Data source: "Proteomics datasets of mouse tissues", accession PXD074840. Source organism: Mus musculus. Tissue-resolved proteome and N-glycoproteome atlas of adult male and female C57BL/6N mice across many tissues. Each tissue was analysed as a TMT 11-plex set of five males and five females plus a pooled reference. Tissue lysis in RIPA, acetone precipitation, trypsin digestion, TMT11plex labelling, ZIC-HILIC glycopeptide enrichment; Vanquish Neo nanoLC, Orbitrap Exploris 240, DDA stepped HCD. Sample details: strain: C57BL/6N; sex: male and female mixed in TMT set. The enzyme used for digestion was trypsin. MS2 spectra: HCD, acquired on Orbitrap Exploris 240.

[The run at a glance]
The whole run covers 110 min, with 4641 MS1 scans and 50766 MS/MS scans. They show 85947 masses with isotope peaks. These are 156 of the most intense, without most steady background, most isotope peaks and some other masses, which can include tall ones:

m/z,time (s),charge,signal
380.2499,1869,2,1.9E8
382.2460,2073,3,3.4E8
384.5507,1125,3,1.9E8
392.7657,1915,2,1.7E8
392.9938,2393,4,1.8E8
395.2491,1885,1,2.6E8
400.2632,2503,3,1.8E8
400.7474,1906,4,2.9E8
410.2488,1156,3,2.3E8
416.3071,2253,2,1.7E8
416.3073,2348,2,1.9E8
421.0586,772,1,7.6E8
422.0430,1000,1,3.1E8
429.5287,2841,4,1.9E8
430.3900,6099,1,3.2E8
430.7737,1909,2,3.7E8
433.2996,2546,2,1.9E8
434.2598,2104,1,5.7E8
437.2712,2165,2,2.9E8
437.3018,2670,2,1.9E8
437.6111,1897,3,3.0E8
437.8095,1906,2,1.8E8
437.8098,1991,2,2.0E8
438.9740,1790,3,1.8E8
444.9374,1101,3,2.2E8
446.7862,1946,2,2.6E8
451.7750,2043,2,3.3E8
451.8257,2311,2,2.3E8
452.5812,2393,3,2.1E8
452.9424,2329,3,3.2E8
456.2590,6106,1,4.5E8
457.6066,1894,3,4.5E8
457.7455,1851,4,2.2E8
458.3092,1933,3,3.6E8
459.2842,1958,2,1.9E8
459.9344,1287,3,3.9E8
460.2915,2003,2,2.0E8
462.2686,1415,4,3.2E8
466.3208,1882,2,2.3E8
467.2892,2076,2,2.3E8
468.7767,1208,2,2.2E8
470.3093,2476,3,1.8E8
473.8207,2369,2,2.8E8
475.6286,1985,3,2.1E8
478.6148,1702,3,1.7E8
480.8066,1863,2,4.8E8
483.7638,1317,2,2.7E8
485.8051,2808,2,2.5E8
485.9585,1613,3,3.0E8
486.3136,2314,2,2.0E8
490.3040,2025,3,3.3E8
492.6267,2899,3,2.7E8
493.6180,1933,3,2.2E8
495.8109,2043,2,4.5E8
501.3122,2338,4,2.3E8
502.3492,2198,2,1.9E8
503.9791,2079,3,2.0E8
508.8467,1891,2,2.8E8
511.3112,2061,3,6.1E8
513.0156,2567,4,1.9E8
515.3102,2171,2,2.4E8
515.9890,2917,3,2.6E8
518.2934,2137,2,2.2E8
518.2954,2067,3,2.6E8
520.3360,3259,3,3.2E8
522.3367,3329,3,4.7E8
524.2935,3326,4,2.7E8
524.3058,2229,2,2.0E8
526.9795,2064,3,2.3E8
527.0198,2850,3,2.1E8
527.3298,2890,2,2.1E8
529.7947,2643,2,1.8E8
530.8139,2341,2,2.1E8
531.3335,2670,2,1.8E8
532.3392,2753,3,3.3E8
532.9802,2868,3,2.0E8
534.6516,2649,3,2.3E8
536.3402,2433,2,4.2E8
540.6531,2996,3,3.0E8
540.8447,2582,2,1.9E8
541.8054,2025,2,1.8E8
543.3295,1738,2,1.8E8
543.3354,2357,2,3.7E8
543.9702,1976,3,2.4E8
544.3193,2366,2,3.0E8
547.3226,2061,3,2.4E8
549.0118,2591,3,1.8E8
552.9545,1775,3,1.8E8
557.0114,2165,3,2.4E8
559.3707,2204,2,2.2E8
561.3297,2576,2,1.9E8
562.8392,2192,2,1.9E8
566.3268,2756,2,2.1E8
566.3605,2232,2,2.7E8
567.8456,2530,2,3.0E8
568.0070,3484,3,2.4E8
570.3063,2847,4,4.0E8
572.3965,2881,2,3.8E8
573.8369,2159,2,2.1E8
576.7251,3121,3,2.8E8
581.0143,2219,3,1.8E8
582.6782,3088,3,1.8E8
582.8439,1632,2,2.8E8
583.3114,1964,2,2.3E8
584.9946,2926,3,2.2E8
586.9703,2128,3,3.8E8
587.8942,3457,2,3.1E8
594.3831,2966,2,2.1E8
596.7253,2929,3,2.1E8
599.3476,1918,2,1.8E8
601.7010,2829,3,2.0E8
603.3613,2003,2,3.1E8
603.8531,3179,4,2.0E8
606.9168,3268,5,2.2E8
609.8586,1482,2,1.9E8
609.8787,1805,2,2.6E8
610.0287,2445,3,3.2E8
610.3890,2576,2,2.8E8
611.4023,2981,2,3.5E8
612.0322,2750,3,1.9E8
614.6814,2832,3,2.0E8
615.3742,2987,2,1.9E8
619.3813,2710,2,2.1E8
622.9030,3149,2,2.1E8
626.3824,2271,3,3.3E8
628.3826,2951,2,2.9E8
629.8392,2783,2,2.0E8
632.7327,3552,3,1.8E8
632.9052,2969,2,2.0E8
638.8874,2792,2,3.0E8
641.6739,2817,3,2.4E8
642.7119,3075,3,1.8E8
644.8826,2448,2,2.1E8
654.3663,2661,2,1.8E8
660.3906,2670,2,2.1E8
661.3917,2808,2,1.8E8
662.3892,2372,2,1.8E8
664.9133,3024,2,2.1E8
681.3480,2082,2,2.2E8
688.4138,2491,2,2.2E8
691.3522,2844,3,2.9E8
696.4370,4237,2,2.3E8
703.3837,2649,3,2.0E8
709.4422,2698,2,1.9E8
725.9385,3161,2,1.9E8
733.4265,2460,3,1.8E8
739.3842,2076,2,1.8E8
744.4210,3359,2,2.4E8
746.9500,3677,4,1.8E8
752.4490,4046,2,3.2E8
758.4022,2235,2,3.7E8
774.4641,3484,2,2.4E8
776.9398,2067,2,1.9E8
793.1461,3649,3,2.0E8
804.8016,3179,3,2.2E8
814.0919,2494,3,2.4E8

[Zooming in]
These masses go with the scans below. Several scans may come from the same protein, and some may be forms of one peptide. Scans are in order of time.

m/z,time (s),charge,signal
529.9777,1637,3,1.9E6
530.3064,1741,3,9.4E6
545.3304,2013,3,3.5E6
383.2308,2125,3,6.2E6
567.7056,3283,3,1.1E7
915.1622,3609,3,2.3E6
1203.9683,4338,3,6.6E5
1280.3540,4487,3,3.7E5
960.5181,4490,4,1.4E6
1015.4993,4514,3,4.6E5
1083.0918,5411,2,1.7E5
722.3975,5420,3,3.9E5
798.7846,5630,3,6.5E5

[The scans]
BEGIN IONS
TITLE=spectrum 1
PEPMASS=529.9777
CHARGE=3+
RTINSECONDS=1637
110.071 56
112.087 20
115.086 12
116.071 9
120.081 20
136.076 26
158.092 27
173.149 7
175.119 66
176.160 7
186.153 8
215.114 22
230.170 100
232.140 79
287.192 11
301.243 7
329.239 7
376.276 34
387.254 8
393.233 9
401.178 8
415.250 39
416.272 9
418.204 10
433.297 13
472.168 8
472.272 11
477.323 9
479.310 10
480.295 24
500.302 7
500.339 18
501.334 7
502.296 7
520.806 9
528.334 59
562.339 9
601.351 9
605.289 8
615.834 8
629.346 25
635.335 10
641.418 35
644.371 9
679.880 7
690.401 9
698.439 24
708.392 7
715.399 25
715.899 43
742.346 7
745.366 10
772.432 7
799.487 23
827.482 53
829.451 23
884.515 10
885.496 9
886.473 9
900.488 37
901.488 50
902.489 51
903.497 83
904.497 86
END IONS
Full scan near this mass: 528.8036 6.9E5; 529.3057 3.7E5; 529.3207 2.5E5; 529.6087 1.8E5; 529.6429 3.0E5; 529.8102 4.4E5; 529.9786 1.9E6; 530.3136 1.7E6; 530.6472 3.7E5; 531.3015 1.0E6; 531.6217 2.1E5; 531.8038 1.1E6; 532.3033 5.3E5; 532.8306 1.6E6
Best candidate: (+229.16)-VNGELRQEGK(+229.16) (confidence 90%)
Protein: Oxaloacetate tautomerase FAHD1, mitochondrial (Fahd1, Q8R0F8)
Fragment matches: tag ion 230.17 | y1 376.28 | b4 629.35 | y6(2+) 480.30 | immonium R-17 112.09 | y2 433.30 | y2-17 416.27 | y3 562.34 | a4 601.35 | y4 690.40 | b1 329.24 | b3 500.30 | a1 301.24

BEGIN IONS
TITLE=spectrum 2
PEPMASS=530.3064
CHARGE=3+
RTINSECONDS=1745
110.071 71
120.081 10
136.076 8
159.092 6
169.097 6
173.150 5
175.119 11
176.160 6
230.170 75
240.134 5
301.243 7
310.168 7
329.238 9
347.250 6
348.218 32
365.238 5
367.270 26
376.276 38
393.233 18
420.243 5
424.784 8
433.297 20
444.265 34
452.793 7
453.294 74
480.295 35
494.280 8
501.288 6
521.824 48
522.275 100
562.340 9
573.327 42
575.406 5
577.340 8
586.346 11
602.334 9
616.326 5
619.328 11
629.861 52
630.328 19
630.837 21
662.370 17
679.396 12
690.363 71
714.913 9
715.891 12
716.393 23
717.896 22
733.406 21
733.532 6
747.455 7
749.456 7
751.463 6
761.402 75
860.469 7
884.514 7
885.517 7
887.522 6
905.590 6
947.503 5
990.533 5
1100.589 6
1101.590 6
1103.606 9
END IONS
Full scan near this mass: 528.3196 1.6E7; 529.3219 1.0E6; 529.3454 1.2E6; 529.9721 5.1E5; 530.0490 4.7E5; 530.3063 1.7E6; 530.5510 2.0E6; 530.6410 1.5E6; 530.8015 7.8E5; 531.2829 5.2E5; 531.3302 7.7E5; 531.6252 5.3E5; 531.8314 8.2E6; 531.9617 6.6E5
Compared with scan 1, the neutral mass is about 0.99 Da heavier. The peaks in common include that scan's b1, y1, y2, y3 and y6(2+). Moved by the same mass: that scan's b3 to 501.29, b4 to 630.33.
Best candidate: (+229.16)-VN(+0.98)GELRQEGK(+229.16) (confidence 99%)
Protein: Oxaloacetate tautomerase FAHD1, mitochondrial (Fahd1, Q8R0F8)
Fragment matches: tag ion 230.17 | y8(2+) 573.33 | y1 376.28 | y6(2+) 480.30 | b2 444.27 | y9(2+) 630.84 | y2 433.30 | b4 630.33 | y3 562.34 | b1 329.24 | a4 602.33 | a1 301.24 | b3 501.29

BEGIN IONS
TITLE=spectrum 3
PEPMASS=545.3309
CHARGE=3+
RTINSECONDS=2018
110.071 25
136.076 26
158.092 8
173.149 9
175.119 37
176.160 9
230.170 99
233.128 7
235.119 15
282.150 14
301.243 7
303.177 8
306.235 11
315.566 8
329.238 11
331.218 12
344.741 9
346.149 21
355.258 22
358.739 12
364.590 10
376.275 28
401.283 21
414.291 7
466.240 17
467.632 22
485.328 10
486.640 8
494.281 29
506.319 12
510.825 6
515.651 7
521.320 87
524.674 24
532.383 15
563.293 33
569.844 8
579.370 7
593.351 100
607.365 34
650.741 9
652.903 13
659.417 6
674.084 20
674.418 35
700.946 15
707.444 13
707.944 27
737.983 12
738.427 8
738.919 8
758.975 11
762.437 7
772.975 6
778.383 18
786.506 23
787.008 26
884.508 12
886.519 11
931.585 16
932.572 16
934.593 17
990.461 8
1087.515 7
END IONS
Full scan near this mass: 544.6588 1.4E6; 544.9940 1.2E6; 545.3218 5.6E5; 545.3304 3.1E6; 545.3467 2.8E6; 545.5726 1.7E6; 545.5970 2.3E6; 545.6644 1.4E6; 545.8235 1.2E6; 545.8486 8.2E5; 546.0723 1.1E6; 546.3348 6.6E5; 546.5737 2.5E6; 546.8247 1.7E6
Best candidate: (+229.16)-EK(+229.16)IPDPHALR (confidence 90%)
Protein: Oxaloacetate tautomerase FAHD1, mitochondrial (Fahd1, Q8R0F8)
Fragment matches: y5 593.35 | tag ion 230.17 | b5(2+) 521.32 | y1 175.12 | immonium H 110.07 | a1 331.22 | b2(2+) 358.74 | y1-17 158.09 | b6(2+) 569.84

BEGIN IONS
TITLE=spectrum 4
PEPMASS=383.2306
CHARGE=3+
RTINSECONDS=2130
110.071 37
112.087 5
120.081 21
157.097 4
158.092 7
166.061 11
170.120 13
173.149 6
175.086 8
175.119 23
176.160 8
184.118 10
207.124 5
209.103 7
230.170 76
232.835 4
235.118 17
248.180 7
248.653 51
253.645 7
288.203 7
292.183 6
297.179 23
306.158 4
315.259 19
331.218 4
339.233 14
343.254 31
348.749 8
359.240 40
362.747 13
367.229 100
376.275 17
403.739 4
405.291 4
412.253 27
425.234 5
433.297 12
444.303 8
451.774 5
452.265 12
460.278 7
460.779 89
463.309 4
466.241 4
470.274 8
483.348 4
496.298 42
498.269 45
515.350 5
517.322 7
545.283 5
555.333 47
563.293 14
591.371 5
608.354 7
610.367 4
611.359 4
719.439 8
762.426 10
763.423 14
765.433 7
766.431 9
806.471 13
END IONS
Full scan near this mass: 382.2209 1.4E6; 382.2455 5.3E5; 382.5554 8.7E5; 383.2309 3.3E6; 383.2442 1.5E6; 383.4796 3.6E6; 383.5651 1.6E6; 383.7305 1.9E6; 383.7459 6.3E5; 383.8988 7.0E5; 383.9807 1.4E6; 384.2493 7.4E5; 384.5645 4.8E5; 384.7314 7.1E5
Best candidate: (+229.16)-IPDPHALR (confidence 99%)
Protein: Oxaloacetate tautomerase FAHD1, mitochondrial (Fahd1, Q8R0F8)
Fragment matches: tag ion 230.17 | y4(2+) 248.65 | b3 555.33 | y4 496.30 | y3 359.24 | immonium H 110.07 | b1 343.25 | y5(2+) 297.18 | y1 175.12 | a1 315.26 | y2 288.20 | y1-17 158.09 | immonium R-17 112.09

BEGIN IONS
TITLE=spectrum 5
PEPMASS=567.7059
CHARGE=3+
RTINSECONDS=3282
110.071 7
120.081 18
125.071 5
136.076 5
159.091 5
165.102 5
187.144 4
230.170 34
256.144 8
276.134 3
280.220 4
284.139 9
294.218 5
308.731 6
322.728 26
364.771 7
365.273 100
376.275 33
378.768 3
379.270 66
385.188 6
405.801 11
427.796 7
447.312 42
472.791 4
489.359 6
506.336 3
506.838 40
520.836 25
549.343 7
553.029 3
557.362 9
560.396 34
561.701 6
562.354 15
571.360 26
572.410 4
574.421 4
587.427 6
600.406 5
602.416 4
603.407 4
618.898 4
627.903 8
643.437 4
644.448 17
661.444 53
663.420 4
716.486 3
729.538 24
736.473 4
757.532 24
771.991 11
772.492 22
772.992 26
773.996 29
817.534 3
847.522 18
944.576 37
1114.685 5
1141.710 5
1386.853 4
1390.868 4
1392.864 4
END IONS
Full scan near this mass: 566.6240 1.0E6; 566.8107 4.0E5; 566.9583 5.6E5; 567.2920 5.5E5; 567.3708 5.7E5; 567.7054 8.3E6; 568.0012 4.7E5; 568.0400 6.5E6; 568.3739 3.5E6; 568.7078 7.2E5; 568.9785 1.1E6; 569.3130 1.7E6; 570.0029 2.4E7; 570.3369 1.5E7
Best candidate: (+229.16)-K(+229.16)GLPWTLAK(+229.16) (confidence 99%)
Protein: Oxaloacetate tautomerase FAHD1, mitochondrial (Fahd1, Q8R0F8)
Fragment matches: b3(2+) 379.27 | y4 661.44 | y2 447.31 | y6 944.58 | tag ion 230.17 | y3 560.40 | y1 376.28 | b6(2+) 571.36 | b2(2+) 322.73 | b5(2+) 520.84 | b3 757.53 | a3 729.54 | y5 847.52 | b2 644.45 | b6-18(2+) 562.35 | internal PW 284.14 | internal PW-28 256.14 | b7(2+) 627.90 | b4(2+) 427.80 | b1 587.43 | parent-18(3+) 561.70 | internal PWT 385.19 | immonium W 159.09 | b1(2+) 294.22 | b6 1141.71 | y8 1114.69 | y6(2+) 472.79 | b7-18(2+) 618.90 | y4-18 643.44 | b8(2+) 663.42

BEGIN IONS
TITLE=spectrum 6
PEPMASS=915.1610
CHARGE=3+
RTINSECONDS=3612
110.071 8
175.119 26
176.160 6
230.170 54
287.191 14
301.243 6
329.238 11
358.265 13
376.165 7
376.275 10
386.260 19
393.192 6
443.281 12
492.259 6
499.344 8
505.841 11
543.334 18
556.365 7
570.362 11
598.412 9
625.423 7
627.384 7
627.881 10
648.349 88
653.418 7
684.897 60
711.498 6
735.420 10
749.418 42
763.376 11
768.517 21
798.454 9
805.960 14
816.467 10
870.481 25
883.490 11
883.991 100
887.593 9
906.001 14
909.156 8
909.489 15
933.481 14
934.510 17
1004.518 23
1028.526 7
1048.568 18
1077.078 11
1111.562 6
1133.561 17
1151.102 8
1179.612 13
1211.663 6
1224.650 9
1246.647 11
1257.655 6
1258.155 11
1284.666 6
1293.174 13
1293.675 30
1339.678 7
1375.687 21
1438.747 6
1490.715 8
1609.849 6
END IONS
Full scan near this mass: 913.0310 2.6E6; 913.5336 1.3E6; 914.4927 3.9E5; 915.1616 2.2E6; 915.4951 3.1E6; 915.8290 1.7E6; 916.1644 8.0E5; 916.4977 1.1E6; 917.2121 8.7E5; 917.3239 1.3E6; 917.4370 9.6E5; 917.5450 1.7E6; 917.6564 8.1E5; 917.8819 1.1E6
Best candidate: (+229.16)-GVGPIK(+229.16)ENDEIEAGIDGVVSMR (confidence 99%)
Protein: Oxaloacetate tautomerase FAHD1, mitochondrial (Fahd1, Q8R0F8)
Fragment matches: y6 648.35 | b9(2+) 684.90 | tag ion 230.17 | b10(2+) 749.42 | y1 175.12 | b12(2+) 870.48 | y10 1004.52 | y13 1375.69 | b2 386.26 | b16(2+) 1048.57 | b14(2+) 934.51 | y11 1133.56 | parent-17(3+) 909.49 | y9 933.48 | b1 287.19 | b11(2+) 805.96 | b13(2+) 906.00 | y20(2+) 1179.61 | a2 358.27 | b3 443.28 | y12 1246.65 | b17(2+) 1077.08 | b7(2+) 570.36 | b6(2+) 505.84 | y7 763.38 | b8(2+) 13C 627.88 | y19(2+) 1151.10 | y14 1490.72 | parent-18(3+) 909.16 | b5 653.42 | a5 625.42 | b8(2+) 627.38 | y3-17 376.17 | y3 393.19 | y4 492.26

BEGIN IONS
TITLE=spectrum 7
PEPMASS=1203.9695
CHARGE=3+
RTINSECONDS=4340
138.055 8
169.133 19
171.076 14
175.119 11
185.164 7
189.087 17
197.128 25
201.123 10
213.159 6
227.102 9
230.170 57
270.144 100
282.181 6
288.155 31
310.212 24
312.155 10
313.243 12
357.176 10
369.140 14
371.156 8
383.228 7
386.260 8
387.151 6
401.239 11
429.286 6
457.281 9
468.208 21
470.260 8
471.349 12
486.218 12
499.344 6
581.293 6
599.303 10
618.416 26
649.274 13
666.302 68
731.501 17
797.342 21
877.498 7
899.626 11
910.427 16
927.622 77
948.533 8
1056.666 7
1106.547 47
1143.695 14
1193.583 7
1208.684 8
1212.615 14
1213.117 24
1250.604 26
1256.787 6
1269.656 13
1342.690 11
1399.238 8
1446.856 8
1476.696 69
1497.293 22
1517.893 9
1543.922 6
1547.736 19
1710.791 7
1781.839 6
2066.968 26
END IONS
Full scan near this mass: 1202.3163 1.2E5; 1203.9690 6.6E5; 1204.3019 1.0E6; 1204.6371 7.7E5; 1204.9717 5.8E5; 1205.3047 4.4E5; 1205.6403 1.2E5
Best candidate: STVLSEPVLFLK(+229.16)PSTAYAPEGSPVLMPAYC(+57.02)R (confidence 99%)
Protein: Oxaloacetate tautomerase FAHD1, mitochondrial (Fahd1, Q8R0F8)
Fragment matches: b3-18 270.14 | internal PVLFLK(+229.16) 927.62 | y13 1476.70 | y5 666.30 | tag ion 230.17 | y9 1106.55 | b3 288.16 | y11 1250.60 | internal FLK(+229.16) 618.42 | y19 2066.97 | internal PV 197.13 | internal PVL 310.21 | y20(2+) 13C 1213.12 | y25(2+) 1497.29 | y6 797.34 | internal PEGSP 468.21 | y14 1547.74 | internal PV-28 169.13 | internal LFLK(+229.16) 731.50 | b2 189.09 | y7 910.43 | y20(2+) 1212.62 | b2-18 171.08 | y5-17 649.27 | internal LK(+229.16) 471.35 | b4 401.24 | y22(2+) 1342.69 | y1 175.12 | internal PSTA 357.18 | internal TV 201.12 | b6-18 599.30 | internal EP 227.10 | internal PVLF 457.28 | internal PEGS 371.16 | b5-18 470.26 | y23(2+) 1399.24 | y15 1710.79 | internal VL-28 185.16 | y10 1193.58 | b4-18 383.23 | b12 1543.92 | internal VL 213.16 | y16 1781.84

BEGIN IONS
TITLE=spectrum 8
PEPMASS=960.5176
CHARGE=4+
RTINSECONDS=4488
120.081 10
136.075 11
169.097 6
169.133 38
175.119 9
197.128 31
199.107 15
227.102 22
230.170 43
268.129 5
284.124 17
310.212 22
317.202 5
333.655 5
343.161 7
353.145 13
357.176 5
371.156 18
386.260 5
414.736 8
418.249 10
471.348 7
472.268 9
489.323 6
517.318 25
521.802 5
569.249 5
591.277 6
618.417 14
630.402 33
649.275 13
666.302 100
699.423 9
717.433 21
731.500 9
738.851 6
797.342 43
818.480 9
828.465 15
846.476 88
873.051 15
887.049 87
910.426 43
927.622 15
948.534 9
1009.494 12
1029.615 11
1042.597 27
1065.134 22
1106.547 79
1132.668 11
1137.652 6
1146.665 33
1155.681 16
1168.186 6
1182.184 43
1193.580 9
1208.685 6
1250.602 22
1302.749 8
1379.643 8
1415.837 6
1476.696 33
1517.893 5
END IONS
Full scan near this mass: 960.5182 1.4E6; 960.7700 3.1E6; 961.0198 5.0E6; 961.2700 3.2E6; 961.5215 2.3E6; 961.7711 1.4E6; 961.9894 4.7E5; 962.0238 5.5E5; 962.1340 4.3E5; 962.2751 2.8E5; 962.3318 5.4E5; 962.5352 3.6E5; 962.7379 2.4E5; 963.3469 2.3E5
Compared with scan 7, the neutral mass is about 229.15 Da heavier. Shared peaks include that scan's y1, y5, y6, y7, y9, y10, y11 and y13. Shifted by that mass: scan 7's b2 to 418.25, b3 to 517.32, b4 to 630.40.
Best candidate: (+229.16)-STVLSEPVLFLK(+229.16)PSTAYAPEGSPVLMPAYC(+57.02)R (confidence 99%)
Protein: Oxaloacetate tautomerase FAHD1, mitochondrial (Fahd1, Q8R0F8)
Fragment matches: y5 666.30 | b6 846.48 | b12(2+) 887.05 | y9 1106.55 | tag ion 230.17 | b18(2+) 1182.18 | y7 910.43 | y6 797.34 | internal PV-28 169.13 | y13 1476.70 | b17(2+) 1146.67 | b4 630.40 | internal PV 197.13 | b8 1042.60 | b3 517.32 | y11 1250.60 | b16(2+) 1065.13 | internal PVL 310.21 | internal EP 227.10 | b5 717.43 | internal PEGS 371.16 | internal PEG 284.12 | b9 1155.68 | internal EP-28 199.11 | b6-18 828.47 | internal PVLFLK(+229.16) 927.62 | internal FLK(+229.16) 618.42 | y5-17 649.28 | y8 1009.49 | b15(2+) 1029.62 | immonium Y 136.08 | immonium F 120.08 | b2 418.25 | y1 175.12 | a6 818.48 | y10 1193.58 | b5-18 699.42 | internal LFLK(+229.16) 731.50 | b10 1302.75 | y12 1379.64 | internal LK(+229.16) 471.35 | internal PSTAYA 591.28 | b11 1415.84 | y13(2+) 738.85 | internal AP 169.10 | a3 489.32 | y4 569.25 | y5(2+) 333.66 | b1 317.20 | internal PSTA 357.18

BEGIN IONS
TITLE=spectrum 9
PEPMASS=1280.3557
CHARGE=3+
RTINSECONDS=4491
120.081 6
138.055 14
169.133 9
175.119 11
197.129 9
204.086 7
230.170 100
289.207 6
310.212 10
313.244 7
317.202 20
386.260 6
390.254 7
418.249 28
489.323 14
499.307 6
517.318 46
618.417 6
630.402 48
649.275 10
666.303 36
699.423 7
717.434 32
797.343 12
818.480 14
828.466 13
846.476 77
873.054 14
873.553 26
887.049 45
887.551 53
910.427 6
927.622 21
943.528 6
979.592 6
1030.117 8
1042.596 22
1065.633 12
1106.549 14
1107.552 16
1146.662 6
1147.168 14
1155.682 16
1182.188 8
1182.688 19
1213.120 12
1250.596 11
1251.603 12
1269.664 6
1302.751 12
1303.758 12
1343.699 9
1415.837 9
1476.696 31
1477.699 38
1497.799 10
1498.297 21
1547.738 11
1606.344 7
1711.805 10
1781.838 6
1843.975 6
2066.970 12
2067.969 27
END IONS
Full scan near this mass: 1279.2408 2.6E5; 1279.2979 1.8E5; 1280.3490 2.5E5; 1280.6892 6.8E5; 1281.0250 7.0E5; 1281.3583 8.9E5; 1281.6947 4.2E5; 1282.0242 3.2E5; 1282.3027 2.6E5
Same neutral mass as scan 8, at another charge and at about the same time. Recurring here: that scan's b18(2+), y1, y5, y6, y7, y9, y11 and y13.
Best candidate: (+229.16)-STVLSEPVLFLK(+229.16)PSTAYAPEGSPVLMPAYC(+57.02)R (confidence 99%)
Protein: Oxaloacetate tautomerase FAHD1, mitochondrial (Fahd1, Q8R0F8)
Fragment matches: tag ion 230.17 | b6 846.48 | b12(2+) 13C 887.55 | b4 630.40 | b3 517.32 | b12(2+) 887.05 | y13 13C 1477.70 | y5 666.30 | b5 717.43 | y13 1476.70 | b2 418.25 | y19 13C 2067.97 | b8 1042.60 | internal PVLFLK(+229.16) 927.62 | b1 317.20 | b18(2+) 13C 1182.69 | b9 1155.68 | y9 13C 1107.55 | b17(2+) 13C 1147.17 | a6 818.48 | a3 489.32 | y9 1106.55 | b6-18 828.47 | b10 13C 1303.76 | b10 1302.75 | y6 797.34 | y19 2066.97 | y11 13C 1251.60 | y11 1250.60 | y14 1547.74 | y1 175.12 | internal PVL 310.21 | y5-17 649.28 | internal PV 197.13 | internal PV-28 169.13 | b11 1415.84 | b18(2+) 1182.19 | b5-18 699.42 | a2 390.25 | internal FLK(+229.16) 618.42 | a1 289.21 | b17(2+) 1146.66 | immonium F 120.08 | y7 910.43 | y16 1781.84 | b3-18 499.31 | b7 943.53

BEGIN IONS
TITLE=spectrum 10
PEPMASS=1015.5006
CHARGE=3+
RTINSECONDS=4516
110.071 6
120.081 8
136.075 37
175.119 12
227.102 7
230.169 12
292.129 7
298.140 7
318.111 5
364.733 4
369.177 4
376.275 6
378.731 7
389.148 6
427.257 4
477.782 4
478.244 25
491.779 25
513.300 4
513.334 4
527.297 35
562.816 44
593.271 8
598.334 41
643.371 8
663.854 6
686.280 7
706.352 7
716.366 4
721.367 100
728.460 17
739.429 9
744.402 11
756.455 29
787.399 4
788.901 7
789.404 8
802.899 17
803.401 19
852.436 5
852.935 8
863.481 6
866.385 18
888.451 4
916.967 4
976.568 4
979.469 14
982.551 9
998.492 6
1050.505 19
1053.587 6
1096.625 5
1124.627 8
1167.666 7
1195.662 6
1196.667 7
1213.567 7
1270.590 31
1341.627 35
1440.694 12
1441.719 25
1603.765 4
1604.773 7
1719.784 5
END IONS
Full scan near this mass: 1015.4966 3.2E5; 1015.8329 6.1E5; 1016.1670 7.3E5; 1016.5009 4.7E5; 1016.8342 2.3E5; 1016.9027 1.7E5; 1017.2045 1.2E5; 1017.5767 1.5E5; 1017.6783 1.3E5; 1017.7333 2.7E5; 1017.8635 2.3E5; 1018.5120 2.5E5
Best candidate: (+229.16)-RGEAIPEAAAMDYVAGYALC(+57.02)LDMTAR (confidence 99%)
Protein: Oxaloacetate tautomerase FAHD1, mitochondrial (Fahd1, Q8R0F8)
Fragment matches: b12(2+) 721.37 | b9(2+) 562.82 | b10(2+) 598.33 | immonium Y 136.08 | b8(2+) 527.30 | y12 1341.63 | y11 1270.59 | b5 756.46 | y4 478.24 | b7(2+) 491.78 | b12 1441.72 | b13(2+) 13C 803.40 | y9 1050.51 | y7 866.39 | b13(2+) 802.90 | a5 728.46 | y8 979.47 | y1 175.12 | tag ion 230.17 | y13 1440.69 | b7 982.55 | b5-17 739.43 | y5 593.27 | b14(2+) 13C 852.94 | b4 643.37 | b9 1124.63 | y14 13C 1604.77 | b10 13C 1196.67 | a10 1167.67 | b5(2+) 378.73 | internal AGY 292.13 | y10 1213.57 | internal PE 227.10 | internal PEA 298.14 | y6 706.35 | internal C(+57.02)LD 389.15 | b8 1053.59 | b10 1195.66 | b11(2+) 663.85 | b14(2+) 852.44 | internal AMD 318.11 | a9 1096.63 | y14 1603.77 | b6(2+) 427.26 | internal PEAA 369.18

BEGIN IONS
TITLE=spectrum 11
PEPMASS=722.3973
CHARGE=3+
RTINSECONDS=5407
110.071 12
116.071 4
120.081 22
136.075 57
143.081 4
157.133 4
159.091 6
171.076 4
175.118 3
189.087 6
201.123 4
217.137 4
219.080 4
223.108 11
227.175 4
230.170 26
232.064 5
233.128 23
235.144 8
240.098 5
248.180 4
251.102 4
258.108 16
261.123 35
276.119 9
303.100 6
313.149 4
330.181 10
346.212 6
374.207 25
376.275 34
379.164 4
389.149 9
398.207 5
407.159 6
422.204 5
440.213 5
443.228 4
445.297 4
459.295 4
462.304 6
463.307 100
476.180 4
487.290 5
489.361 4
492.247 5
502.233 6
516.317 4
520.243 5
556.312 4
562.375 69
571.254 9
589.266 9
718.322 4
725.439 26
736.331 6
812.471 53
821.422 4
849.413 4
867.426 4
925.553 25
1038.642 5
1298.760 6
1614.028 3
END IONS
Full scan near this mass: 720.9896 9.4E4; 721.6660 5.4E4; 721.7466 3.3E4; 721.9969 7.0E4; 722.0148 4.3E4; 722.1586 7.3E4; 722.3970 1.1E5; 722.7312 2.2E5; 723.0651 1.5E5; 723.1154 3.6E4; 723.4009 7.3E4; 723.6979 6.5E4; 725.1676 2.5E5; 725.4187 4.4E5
Best candidate: TSSMIFSIPYIISYVSK(+229.16) (confidence 99%)
Protein: Oxaloacetate tautomerase FAHD1, mitochondrial (Fahd1, Q8R0F8)
Fragment matches: y2 463.31 | y3 562.38 | immonium Y 136.08 | y5 812.47 | internal PY 261.12 | y1 376.28 | y4 725.44 | tag ion 230.17 | y6 925.55 | internal IPY 374.21 | internal PY-28 233.13 | immonium F 120.08 | b3-18 258.11 | internal SY-28 223.11 | b4-18 389.15 | b3 276.12 | y9 1298.76 | b5-18 502.23 | b2 189.09 | b7-18 736.33 | b4 407.16 | internal IPYI 487.29 | a5 492.25 | b5 520.24 | y7 1038.64 | internal SM 219.08 | internal SI 201.12 | internal SY 251.10 | b8-18 849.41 | b2-18 171.08 | internal II 227.18 | b8 867.43 | a4 379.16 | y2-18 445.30

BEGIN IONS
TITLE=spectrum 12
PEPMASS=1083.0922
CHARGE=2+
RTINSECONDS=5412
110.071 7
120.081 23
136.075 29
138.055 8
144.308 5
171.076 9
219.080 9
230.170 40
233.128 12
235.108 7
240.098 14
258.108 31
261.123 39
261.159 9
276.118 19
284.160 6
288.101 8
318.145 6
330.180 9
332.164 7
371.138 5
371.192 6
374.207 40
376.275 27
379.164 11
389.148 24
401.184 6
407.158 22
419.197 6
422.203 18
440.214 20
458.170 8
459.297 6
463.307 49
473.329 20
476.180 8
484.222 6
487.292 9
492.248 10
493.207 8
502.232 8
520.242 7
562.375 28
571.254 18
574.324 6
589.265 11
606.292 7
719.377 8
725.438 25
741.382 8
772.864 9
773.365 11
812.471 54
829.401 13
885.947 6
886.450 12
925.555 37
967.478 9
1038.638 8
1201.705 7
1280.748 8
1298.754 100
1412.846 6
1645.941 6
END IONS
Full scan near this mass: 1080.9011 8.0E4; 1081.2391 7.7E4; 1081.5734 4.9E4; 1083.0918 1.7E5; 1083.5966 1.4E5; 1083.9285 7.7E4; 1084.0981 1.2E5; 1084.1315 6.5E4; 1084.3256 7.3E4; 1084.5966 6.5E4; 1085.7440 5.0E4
The same neutral mass as scan 11, in a different charge state and at about the same time. Shared peaks include scan 11's y1, y2, y3, y4, y5, y6, y7 and y9.
Best candidate: TSSMIFSIPYIISYVSK(+229.16) (confidence 99%)
Protein: Oxaloacetate tautomerase FAHD1, mitochondrial (Fahd1, Q8R0F8)
Fragment matches: y9 1298.75 | y5 812.47 | y2 463.31 | tag ion 230.17 | internal IPY 374.21 | internal PY 261.12 | y6 925.56 | b3-18 258.11 | immonium Y 136.08 | y3 562.38 | y1 376.28 | y4 725.44 | b4-18 389.15 | immonium F 120.08 | b4 407.16 | b3 276.12 | internal PY-28 233.13 | a4 379.16 | a5 492.25 | internal IPYI 487.29 | b2-18 171.08 | internal IF 261.16 | internal SM 219.08 | y9-18 1280.75 | y7 1038.64 | b5-18 502.23 | y8 1201.71 | internal SMI 332.16 | internal FS 235.11 | b5 520.24 | internal SSMI 419.20 | internal PYIIS 574.32 | y12 1645.94

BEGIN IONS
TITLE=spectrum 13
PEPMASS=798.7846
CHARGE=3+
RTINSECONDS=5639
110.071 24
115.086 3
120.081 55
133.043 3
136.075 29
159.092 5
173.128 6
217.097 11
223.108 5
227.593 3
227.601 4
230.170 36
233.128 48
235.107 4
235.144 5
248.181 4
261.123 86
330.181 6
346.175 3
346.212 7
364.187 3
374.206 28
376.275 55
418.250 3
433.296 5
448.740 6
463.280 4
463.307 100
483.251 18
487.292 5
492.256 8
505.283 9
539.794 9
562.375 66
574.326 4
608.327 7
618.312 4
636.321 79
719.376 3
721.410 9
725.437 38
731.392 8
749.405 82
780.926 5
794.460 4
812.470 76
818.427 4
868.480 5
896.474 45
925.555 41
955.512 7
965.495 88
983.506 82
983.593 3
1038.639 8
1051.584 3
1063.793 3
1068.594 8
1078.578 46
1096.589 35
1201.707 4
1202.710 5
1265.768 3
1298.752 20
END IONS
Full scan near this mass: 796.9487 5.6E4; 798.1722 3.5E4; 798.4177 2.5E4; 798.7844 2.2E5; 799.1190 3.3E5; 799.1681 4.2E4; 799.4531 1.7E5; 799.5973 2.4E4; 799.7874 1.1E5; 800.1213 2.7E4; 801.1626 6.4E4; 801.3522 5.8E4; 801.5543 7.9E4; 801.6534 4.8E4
Compared with scan 11, the neutral mass is about 229.16 Da heavier. The peaks in common include scan 11's y1, y2, y3, y4, y5, y6, y7 and y9. Moved by the same mass: scan 11's b2 to 418.25, b3 to 505.28, b4 to 636.32, b5 to 749.41, b8 to 1096.59.
Best candidate: (+229.16)-TSSMIFSIPYIISYVSK(+229.16) (confidence 99%)
Protein: Oxaloacetate tautomerase FAHD1, mitochondrial (Fahd1, Q8R0F8)
Fragment matches: y2 463.31 | b7-18 965.50 | internal PY 261.12 | b5 749.41 | b7 983.51 | b4 636.32 | y5 812.47 | y3 562.38 | immonium F 120.08 | y1 376.28 | internal PY-28 233.13 | b8-18 1078.58 | b6 896.47 | y6 925.56 | y4 725.44 | tag ion 230.17 | b8 1096.59 | immonium Y 136.08 | internal IPY 374.21 | y9 1298.75 | internal FS-18 217.10 | b3 505.28 | a5 721.41 | a8 1068.59 | b5-18 731.39 | y7 1038.64 | a4 608.33 | a7 955.51 | a6 868.48 | internal IPYI 487.29 | y8 13C 1202.71 | internal PYIIS 574.33 | internal FS 235.11 | y5-18 794.46 | y6(2+) 463.28 | y8 1201.71 | b4-18 618.31 | b2 418.25 | internal ISY-18 346.18 | internal ISY 364.19

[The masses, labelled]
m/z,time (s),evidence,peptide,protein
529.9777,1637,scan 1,(+229.16)-VNGELRQEGK(+229.16),Fahd1
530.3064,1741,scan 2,(+229.16)-VN(+0.98)GELRQEGK(+229.16),Fahd1
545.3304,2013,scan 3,(+229.16)-EK(+229.16)IPDPHALR,Fahd1
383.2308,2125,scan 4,(+229.16)-IPDPHALR,Fahd1
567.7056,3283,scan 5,(+229.16)-K(+229.16)GLPWTLAK(+229.16),Fahd1
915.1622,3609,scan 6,(+229.16)-GVGPIK(+229.16)ENDEIEAGIDGVVSMR,Fahd1
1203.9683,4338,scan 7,STVLSEPVLFLK(+229.16)PSTAYAPEGSPVLMPAYC(+57.02)R,Fahd1
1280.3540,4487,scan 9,(+229.16)-STVLSEPVLFLK(+229.16)PSTAYAPEGSPVLMPAYC(+57.02)R,Fahd1
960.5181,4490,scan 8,(+229.16)-STVLSEPVLFLK(+229.16)PSTAYAPEGSPVLMPAYC(+57.02)R,Fahd1
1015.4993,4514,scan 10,(+229.16)-RGEAIPEAAAMDYVAGYALC(+57.02)LDMTAR,Fahd1
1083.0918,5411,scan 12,TSSMIFSIPYIISYVSK(+229.16),Fahd1
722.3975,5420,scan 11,TSSMIFSIPYIISYVSK(+229.16),Fahd1
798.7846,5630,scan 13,(+229.16)-TSSMIFSIPYIISYVSK(+229.16),Fahd1

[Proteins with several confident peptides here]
- Scans 1, 2, 3, 4, 5, 6, 7, 8, 9, 10, 11, 12 and 13: 8 peptides of Oxaloacetate tautomerase FAHD1, mitochondrial (Fahd1, Q8R0F8). These scans cover residues 33-63, 78-103, 112-120, 135-144, 149-175 and 192-213 of its 221 residues.